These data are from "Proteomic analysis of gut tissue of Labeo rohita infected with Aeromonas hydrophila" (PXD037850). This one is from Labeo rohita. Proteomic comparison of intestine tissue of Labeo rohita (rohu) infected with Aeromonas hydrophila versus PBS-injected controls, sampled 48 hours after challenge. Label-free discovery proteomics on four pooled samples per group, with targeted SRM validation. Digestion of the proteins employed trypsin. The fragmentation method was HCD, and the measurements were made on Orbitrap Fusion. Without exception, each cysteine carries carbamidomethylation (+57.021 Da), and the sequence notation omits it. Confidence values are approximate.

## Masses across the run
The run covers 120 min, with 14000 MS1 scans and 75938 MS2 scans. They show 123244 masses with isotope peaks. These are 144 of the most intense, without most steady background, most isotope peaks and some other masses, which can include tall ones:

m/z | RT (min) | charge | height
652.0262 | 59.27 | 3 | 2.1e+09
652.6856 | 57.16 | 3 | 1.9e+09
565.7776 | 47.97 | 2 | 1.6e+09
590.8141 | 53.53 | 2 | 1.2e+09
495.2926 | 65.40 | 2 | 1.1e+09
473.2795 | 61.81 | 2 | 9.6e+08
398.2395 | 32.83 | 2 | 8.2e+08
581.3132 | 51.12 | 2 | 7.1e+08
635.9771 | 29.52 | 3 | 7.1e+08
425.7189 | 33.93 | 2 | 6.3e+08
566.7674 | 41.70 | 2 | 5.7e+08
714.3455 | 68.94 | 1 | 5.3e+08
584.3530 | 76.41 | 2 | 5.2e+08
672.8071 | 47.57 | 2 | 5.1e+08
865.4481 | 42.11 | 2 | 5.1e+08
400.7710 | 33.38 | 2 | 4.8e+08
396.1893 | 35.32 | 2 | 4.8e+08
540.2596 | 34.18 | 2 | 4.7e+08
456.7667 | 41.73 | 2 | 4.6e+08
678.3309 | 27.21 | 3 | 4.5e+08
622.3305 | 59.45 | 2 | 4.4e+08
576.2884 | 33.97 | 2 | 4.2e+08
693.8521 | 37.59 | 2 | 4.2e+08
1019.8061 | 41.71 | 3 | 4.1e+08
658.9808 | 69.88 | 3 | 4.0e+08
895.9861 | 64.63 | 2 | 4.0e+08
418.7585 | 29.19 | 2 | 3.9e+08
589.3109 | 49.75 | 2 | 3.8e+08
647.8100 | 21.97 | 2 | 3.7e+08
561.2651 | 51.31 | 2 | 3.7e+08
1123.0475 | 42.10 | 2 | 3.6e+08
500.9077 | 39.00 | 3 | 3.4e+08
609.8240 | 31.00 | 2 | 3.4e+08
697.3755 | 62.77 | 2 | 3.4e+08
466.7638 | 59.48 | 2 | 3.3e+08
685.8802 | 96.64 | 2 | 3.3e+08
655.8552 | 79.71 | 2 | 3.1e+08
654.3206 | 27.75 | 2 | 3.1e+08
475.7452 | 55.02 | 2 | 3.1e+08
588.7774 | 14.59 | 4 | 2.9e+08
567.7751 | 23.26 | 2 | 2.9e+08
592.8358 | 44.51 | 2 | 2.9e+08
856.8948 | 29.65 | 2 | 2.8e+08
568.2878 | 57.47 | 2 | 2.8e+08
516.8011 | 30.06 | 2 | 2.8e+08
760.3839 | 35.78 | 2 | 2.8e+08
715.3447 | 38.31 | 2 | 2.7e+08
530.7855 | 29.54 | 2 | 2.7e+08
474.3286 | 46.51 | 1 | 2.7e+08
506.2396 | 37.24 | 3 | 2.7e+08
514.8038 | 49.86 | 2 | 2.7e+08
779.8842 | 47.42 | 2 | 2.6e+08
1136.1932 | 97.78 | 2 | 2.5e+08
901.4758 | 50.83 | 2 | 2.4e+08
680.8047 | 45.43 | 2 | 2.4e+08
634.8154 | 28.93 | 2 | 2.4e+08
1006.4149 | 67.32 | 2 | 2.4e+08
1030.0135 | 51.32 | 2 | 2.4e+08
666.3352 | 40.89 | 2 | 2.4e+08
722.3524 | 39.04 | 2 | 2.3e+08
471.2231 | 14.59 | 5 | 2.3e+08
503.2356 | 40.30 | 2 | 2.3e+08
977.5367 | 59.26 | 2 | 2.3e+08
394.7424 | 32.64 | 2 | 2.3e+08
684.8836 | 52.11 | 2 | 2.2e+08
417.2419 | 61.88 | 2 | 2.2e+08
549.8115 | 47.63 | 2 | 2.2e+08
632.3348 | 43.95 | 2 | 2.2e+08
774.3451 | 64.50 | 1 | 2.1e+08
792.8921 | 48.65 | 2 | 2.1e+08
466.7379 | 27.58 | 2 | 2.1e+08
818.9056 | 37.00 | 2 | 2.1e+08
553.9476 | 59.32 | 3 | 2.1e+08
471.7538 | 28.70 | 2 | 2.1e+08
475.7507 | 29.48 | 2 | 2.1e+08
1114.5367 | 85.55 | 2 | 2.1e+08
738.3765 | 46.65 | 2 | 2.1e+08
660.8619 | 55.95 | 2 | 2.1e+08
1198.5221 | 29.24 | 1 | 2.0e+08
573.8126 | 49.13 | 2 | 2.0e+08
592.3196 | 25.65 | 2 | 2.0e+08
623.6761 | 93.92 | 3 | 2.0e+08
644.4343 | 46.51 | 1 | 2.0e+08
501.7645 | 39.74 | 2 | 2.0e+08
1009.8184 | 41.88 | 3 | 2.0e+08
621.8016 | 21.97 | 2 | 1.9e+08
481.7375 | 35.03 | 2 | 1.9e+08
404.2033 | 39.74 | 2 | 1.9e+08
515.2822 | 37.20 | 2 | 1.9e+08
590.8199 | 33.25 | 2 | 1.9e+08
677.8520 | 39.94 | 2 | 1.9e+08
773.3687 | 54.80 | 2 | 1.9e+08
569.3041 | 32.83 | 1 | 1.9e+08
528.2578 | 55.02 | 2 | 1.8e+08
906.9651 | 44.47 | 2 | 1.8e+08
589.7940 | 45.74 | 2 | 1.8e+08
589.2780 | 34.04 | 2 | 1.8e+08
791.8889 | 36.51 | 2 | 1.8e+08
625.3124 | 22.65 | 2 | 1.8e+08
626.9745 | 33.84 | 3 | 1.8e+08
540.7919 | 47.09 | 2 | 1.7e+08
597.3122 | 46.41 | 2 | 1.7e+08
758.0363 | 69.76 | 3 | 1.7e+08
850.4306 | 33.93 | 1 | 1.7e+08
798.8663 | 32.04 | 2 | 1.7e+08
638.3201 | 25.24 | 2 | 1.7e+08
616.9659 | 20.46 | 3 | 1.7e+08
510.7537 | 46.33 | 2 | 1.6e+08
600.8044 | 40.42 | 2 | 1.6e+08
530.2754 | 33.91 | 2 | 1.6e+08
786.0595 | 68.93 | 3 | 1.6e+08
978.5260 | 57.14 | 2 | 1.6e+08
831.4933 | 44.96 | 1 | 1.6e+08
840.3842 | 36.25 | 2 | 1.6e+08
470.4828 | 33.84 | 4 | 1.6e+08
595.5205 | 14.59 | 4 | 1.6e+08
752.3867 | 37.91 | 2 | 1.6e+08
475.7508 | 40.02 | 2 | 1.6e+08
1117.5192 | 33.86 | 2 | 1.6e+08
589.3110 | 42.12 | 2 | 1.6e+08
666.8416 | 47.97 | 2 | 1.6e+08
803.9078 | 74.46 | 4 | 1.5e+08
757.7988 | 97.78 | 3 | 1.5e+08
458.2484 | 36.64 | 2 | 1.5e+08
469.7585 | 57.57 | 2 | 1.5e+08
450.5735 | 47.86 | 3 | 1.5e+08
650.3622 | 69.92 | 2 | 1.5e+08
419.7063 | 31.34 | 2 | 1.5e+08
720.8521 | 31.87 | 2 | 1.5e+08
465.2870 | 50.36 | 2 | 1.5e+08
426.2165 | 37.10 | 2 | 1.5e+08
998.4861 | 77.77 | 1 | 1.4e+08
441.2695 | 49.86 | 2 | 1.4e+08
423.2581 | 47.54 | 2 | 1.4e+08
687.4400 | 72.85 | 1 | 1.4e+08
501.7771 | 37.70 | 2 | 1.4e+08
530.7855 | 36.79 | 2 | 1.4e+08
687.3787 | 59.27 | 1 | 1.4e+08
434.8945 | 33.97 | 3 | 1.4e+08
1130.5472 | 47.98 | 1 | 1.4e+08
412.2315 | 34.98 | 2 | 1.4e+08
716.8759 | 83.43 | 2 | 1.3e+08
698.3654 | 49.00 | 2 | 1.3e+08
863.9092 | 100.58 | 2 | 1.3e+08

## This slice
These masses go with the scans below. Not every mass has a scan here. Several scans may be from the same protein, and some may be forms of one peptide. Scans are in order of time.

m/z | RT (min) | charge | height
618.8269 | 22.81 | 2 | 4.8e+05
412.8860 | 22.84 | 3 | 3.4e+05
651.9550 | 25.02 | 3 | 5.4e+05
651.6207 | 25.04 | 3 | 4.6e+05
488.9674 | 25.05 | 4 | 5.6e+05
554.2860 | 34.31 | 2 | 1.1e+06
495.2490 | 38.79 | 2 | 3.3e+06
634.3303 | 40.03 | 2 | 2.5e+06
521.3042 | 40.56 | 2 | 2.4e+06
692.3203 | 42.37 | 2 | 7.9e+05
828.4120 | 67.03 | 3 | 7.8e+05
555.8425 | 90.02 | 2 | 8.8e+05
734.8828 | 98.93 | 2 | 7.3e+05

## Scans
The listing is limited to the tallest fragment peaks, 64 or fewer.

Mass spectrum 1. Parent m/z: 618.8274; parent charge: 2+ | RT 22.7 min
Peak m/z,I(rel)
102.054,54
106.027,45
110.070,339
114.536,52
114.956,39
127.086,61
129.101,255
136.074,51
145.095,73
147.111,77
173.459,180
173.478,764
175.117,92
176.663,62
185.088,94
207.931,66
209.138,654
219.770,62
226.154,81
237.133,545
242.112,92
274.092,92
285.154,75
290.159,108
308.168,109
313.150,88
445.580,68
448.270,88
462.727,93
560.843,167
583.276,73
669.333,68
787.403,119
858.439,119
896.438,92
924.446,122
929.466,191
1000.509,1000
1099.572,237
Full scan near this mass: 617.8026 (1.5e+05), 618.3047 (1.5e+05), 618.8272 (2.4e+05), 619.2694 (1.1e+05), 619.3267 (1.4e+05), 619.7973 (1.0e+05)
Peptide: HVAAAQNELAGR (99%)
Source protein: Interferon-induced GTP-binding Mx3-like protein (ROHU_007224, A0A498MEK9)
Interpreted peaks:
175.117	y1
787.403	y7
858.439	y8
929.466	y9
1000.509	y10
1099.572	y11
237.133	b2
308.168	b3
290.159	b3-H2O
209.138	a2
102.054	immonium E
110.070	immonium H

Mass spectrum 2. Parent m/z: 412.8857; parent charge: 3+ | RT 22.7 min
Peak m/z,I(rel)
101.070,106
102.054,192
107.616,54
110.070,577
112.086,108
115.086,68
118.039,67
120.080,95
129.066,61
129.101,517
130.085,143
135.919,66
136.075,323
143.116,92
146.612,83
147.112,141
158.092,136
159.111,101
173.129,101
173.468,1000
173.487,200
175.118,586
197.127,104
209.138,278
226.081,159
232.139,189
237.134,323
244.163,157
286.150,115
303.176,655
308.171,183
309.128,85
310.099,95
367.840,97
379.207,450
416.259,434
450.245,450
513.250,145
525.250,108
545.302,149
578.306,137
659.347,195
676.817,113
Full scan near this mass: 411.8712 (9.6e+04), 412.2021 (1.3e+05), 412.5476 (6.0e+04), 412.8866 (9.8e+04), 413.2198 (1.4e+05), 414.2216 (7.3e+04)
Same neutral mass as scan 1, at another charge and at about the same time. Shared peaks include scan 1's b2, b3 and y1.
Peptide: HVAAAQNELAGR (99%)
Source protein: Interferon-induced GTP-binding Mx3-like protein (ROHU_007224, A0A498MEK9)
Interpreted peaks:
175.118	y1
232.139	y2
303.176	y3
416.259	y4
545.302	y5
659.347	y6
237.134	b2
308.171	b3
379.207	b4
450.245	b5
578.306	b6
158.092	y1-NH3
286.150	y3-NH3
209.138	a2
129.066	int AG
101.070	immonium Q
102.054	immonium E
110.070	immonium H
112.086	immonium R-NH3

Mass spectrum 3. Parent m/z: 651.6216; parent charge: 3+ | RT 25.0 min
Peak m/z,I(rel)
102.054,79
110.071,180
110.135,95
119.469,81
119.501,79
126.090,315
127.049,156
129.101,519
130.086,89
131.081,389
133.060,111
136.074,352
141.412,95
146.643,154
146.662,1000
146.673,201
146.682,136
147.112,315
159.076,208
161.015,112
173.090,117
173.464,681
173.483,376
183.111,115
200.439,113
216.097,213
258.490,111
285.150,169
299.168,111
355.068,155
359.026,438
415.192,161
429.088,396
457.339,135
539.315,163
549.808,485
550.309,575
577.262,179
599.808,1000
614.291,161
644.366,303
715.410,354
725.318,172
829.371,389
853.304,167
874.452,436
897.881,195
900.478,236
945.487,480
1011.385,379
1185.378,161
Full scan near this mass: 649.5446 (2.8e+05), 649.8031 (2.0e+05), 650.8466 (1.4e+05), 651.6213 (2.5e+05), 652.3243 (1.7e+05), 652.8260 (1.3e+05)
Peptide: SAYDDKDTDISQNESHK (90%)
Source protein: Interferon-induced GTP-binding Mx3-like protein (ROHU_007224, A0A498MEK9)
Interpreted peaks:
147.112	y1
614.291	y5
829.371	y7
415.192	y7^2+
897.881	y15^2+
159.076	b2
1011.385	b9
129.101	y1-H2O
130.086	y1-NH3
725.318	y6-NH3
131.081	a2
102.054	immonium E
110.071	immonium H
136.074	immonium Y

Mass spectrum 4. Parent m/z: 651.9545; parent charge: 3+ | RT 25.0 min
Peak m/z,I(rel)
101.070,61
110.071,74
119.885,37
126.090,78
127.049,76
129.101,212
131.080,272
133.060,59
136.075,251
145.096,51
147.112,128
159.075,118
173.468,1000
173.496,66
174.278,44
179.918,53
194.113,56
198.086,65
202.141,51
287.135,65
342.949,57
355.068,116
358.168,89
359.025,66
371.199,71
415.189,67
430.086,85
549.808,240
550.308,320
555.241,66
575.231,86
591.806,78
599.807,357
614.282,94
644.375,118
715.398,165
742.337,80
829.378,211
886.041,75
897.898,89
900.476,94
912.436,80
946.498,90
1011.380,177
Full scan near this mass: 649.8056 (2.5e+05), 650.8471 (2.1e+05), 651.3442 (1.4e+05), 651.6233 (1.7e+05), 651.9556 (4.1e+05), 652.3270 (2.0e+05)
Peptide: SAYDDKDTDISQNESHK selected as M+1 (90%)
Source protein: Interferon-induced GTP-binding Mx3-like protein (ROHU_007224, A0A498MEK9)
Interpreted peaks:
147.112	y1
371.199	y3
614.282	y5
742.337	y6
829.378	y7
415.189	y7^2+
159.075	b2
1011.380	b9
129.101	y1-H2O
131.080	a2
101.070	immonium Q
110.071	immonium H
136.075	immonium Y

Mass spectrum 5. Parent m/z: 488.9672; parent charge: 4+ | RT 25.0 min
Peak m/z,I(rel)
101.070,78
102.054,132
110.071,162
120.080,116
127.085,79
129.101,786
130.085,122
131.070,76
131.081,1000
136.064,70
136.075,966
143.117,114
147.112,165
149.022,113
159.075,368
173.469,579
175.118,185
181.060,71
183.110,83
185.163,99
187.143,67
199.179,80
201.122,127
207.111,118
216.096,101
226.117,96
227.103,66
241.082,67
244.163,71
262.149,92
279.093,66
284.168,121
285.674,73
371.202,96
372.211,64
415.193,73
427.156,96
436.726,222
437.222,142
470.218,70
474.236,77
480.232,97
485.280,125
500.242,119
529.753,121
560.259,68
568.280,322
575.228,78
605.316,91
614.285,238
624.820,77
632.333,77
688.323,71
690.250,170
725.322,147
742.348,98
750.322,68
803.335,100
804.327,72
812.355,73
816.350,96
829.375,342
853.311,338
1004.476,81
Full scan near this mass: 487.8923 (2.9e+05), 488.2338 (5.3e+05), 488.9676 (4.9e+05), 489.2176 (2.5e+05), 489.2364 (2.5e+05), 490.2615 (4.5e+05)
The same neutral mass as scan 3, at another charge and at about the same time. The peaks in common include that scan's b2, y1, y5, y7 and y7^2+.
Peptide: SAYDDKDTDISQNESHK (99%)
Source protein: Interferon-induced GTP-binding Mx3-like protein (ROHU_007224, A0A498MEK9)
Interpreted peaks:
147.112	y1
284.168	y2
371.202	y3
500.242	y4
614.285	y5
742.348	y6
829.375	y7
415.193	y7^2+
816.350	y14^2+
159.075	b2
129.101	y1-H2O
130.085	y1-NH3
725.322	y6-NH3
812.355	y7-NH3
750.322	y13-NH3^2+
131.081	a2
183.110	int IS-H2O
201.122	int IS
216.096	int SQ
279.093	int YD
101.070	immonium Q
102.054	immonium E
110.071	immonium H
136.075	immonium Y

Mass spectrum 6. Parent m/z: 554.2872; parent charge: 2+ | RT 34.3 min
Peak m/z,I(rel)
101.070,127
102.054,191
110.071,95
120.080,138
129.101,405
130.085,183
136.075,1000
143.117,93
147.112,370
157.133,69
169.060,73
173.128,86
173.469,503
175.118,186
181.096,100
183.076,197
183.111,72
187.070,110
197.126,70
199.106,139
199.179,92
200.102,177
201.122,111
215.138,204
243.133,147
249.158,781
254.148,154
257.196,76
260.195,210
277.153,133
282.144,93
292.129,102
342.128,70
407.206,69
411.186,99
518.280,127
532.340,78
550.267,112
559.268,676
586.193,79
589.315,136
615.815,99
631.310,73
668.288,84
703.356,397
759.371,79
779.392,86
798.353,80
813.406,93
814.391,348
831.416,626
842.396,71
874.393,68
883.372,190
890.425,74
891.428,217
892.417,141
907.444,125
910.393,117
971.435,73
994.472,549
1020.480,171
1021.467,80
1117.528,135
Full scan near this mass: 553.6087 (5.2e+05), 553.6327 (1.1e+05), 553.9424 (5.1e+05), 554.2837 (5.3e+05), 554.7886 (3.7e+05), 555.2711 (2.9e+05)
Peptide: IYQNAEELK (99%)
Source protein: Cytochrome P450 2B4-like isoform X1 (ROHU_031929, A0A498LSA0)
Interpreted peaks:
147.112	y1
260.195	y2
518.280	y4
589.315	y5
703.356	y6
831.416	y7
994.472	y8
277.153	b2
129.101	y1-H2O
130.085	y1-NH3
813.406	y7-H2O
814.391	y7-NH3
407.206	y7-H2O^2+
249.158	a2
215.138	int EL-CO
243.133	int EL
292.129	int YQ
101.070	immonium Q
102.054	immonium E
136.075	immonium Y

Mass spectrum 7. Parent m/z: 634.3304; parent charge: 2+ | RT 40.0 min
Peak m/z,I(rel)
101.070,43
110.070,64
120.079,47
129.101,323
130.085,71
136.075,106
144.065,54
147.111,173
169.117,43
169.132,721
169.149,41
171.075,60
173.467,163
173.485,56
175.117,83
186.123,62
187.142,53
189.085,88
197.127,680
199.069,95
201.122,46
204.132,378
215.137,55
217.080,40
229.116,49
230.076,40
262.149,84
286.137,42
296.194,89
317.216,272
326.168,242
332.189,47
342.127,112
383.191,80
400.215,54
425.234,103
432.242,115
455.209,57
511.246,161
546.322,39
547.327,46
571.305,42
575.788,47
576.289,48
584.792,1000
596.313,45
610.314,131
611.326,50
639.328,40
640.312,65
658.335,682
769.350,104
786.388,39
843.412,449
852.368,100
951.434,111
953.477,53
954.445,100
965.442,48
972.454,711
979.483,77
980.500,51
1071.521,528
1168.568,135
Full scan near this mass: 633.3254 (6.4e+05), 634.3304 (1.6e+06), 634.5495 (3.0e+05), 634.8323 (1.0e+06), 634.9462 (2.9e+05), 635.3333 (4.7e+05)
Peptide: VPVEGQPEDIGK (99%)
Source protein: Interferon-induced GTP-binding Mx3-like protein (ROHU_007224, A0A498MEK9)
Interpreted peaks:
147.111	y1
204.132	y2
317.216	y3
432.242	y4
658.335	y6
786.388	y7
843.412	y8
972.454	y9
1071.521	y10
1168.568	y11
584.792	y11^2+
197.127	b2
296.194	b3
425.234	b4
610.314	b6
951.434	b9
129.101	y1-H2O
130.085	y1-NH3
186.123	y2-H2O
954.445	y9-H2O
575.788	y11-H2O^2+
169.132	a2
201.122	int VE-CO
229.116	int VE
286.137	int VEG
326.168	int PVE
342.127	int PED
383.191	int PVEG
455.209	int PEDI
511.246	int PVEGQ
101.070	immonium Q
576.289	y11-H2O^2+ isotope

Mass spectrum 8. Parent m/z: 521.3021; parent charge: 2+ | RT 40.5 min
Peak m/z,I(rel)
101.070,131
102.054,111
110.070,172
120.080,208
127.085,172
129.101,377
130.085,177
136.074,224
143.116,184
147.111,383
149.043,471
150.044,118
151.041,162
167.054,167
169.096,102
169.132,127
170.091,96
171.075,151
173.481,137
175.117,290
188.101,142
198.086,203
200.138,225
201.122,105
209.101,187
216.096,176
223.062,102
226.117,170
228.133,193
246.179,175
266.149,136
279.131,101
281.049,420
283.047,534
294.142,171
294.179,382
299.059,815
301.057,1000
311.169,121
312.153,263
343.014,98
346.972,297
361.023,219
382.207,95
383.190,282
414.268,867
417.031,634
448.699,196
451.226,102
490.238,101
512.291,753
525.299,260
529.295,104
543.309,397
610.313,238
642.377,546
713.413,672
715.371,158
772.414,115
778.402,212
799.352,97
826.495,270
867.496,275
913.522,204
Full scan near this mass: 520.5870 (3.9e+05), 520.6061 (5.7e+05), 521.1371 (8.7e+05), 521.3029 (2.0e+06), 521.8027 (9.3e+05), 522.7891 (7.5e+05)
Peptide: QSLAVEPAVK (99%)
Source protein: Heat shock 70 kDa 4-like protein (ROHU_014420, A0A498NTF6)
Interpreted peaks:
147.111	y1
246.179	y2
414.268	y4
543.309	y5
642.377	y6
713.413	y7
826.495	y8
913.522	y9
216.096	b2
129.101	y1-H2O
130.085	y1-NH3
525.299	y5-H2O
198.086	b2-H2O
311.169	b3-H2O
312.153	b3-NH3
382.207	b4-H2O
383.190	b4-NH3
610.313	b6-H2O
778.402	b8-H2O
101.070	a1
188.101	a2
512.291	precursor-H2O^2+
102.054	immonium E

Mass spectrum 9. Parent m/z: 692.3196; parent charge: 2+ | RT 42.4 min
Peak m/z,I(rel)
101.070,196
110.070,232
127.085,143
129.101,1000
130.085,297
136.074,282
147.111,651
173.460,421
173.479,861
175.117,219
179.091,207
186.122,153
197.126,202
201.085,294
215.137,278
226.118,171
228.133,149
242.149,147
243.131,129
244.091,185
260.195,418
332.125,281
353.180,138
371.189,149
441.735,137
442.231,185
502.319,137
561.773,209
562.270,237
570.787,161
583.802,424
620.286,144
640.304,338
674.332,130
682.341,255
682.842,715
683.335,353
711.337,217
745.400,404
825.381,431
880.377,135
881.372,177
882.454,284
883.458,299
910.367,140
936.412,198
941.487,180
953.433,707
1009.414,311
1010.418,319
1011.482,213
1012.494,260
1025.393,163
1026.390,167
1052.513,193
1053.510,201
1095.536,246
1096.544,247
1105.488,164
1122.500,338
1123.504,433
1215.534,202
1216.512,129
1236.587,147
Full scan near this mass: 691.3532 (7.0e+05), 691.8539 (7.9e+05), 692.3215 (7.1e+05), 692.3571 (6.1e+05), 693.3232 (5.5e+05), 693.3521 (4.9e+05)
Peptide: EAMVQNASSFSGR (99%)
Source protein: Cytochrome P450 2B4-like isoform X1 (ROHU_031929, A0A498LSA0)
Interpreted peaks:
175.117	y1
640.304	y6
711.337	y7
825.381	y8
953.433	y9
1052.513	y10
201.085	b2
332.125	b3
936.412	y9-NH3
1236.587	y12-H2O
101.070	immonium Q
1053.510	y10 isotope

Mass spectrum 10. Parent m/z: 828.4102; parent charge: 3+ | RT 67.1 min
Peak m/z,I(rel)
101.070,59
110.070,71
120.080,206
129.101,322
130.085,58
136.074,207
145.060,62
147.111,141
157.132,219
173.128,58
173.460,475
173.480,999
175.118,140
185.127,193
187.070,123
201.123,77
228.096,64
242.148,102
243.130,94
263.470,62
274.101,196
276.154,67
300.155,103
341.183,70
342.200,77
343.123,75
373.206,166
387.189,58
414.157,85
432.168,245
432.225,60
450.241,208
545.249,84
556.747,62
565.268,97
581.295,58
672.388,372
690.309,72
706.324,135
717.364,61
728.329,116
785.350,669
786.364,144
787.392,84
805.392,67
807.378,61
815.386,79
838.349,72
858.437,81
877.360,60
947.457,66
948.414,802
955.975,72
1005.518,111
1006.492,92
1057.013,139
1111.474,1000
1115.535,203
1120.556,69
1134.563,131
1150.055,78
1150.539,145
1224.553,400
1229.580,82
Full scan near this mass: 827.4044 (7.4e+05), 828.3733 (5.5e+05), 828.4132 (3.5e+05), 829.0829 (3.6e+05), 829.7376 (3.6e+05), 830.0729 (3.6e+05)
Peptide: LAGETTYNEEKIEFADPSLVEK (90%)
Source protein: a variant or close relative of Interferon-induced GTP-binding Mx3-like protein (ROHU_007224, A0A498MEK9)
Interpreted peaks:
147.111	y1
276.154	y2
672.388	y6
1005.518	y9
1134.563	y10
955.975	y16^2+
1006.492	y17^2+
1057.013	y18^2+
1150.055	y20^2+
185.127	b2
242.148	b3
129.101	y1-H2O
130.085	y1-NH3
947.457	y16-NH3^2+
157.132	a2
342.200	int LVE
120.080	immonium F
136.074	immonium Y

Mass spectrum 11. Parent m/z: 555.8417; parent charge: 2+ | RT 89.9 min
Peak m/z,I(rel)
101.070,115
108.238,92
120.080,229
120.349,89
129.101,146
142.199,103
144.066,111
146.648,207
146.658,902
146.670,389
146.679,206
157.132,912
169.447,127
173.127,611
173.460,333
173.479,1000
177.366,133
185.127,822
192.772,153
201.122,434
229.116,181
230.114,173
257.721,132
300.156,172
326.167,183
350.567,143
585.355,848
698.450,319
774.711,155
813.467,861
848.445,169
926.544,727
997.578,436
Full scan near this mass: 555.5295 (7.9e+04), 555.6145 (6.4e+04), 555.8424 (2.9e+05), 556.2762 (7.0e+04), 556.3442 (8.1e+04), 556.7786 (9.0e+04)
Peptide: LALDLPDLIK (99%)
Source protein: Poly(ADP-ribose) glycohydrolase-like protein (ROHU_021535, A0A498N0P8)
Interpreted peaks:
585.355	y5
698.450	y6
813.467	y7
926.544	y8
997.578	y9
185.127	b2
129.101	y1-H2O
157.132	a2
201.122	int LD-CO
229.116	int LD
326.167	int DLP

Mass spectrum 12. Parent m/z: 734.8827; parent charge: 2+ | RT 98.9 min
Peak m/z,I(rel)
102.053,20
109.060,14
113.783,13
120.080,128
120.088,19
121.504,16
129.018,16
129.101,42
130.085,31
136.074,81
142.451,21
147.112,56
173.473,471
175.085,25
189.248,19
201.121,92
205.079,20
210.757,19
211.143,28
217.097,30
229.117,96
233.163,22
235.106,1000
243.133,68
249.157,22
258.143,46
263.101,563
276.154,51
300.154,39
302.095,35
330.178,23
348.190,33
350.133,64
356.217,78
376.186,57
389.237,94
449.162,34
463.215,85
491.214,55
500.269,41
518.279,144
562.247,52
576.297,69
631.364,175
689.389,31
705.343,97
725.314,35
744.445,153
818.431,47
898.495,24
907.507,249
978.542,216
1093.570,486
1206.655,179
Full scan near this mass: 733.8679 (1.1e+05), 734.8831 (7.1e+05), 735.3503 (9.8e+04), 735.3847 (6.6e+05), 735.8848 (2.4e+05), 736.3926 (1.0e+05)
Peptide: DFIDAYLLEIEK (99%)
Source protein: Cytochrome P450 2B4-like isoform X1 (ROHU_031929, A0A498LSA0)
Interpreted peaks:
147.112	y1
276.154	y2
389.237	y3
518.279	y4
631.364	y5
744.445	y6
907.507	y7
978.542	y8
1093.570	y9
1206.655	y10
263.101	b2
376.186	b3
491.214	b4
562.247	b5
725.314	b6
129.101	y1-H2O
130.085	y1-NH3
258.143	y2-H2O
500.269	y4-H2O
235.106	a2
348.190	a3
463.215	a4
201.121	int ID-CO
229.117	int ID
243.133	int LE
300.154	int IDA
350.133	int DAY
356.217	int LLE
102.053	immonium E
120.080	immonium F
136.074	immonium Y

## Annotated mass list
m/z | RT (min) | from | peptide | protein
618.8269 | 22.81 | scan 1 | HVAAAQNELAGR | Interferon-induced GTP-binding Mx3-like protein (A0A498MEK9)
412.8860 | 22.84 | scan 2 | HVAAAQNELAGR | Interferon-induced GTP-binding Mx3-like protein (A0A498MEK9)
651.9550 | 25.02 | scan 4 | SAYDDKDTDISQNESHK selected as M+1 | Interferon-induced GTP-binding Mx3-like protein (A0A498MEK9)
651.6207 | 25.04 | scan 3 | SAYDDKDTDISQNESHK | Interferon-induced GTP-binding Mx3-like protein (A0A498MEK9)
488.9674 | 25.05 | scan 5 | SAYDDKDTDISQNESHK | Interferon-induced GTP-binding Mx3-like protein (A0A498MEK9)
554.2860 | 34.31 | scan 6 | IYQNAEELK | Cytochrome P450 2B4-like isoform X1 (A0A498LSA0)
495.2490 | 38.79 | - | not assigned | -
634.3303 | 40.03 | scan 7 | VPVEGQPEDIGK | Interferon-induced GTP-binding Mx3-like protein (A0A498MEK9)
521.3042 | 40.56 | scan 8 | QSLAVEPAVK | Heat shock 70 kDa 4-like protein (A0A498NTF6)
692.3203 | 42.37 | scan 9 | EAMVQNASSFSGR | Cytochrome P450 2B4-like isoform X1 (A0A498LSA0)
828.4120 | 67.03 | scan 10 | LAGETTYNEEKIEFADPSLVEK | a variant or close relative of Interferon-induced GTP-binding Mx3-like protein (A0A498MEK9)
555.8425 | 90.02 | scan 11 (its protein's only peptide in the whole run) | LALDLPDLIK | Poly(ADP-ribose) glycohydrolase-like protein (A0A498N0P8) (rests on one peptide)
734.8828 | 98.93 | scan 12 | DFIDAYLLEIEK | Cytochrome P450 2B4-like isoform X1 (A0A498LSA0)

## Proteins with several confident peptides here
- Scans 1, 2, 3, 4, 5, 7 and 10: 4 peptides of Interferon-induced GTP-binding Mx3-like protein (ROHU_007224, A0A498MEK9) or of its close relatives.
- Scans 6, 9 and 12: 3 peptides of Cytochrome P450 2B4-like isoform X1 (ROHU_031929, A0A498LSA0). These scans cover residues 93-105, 241-249 and 270-281 of its 456 residues.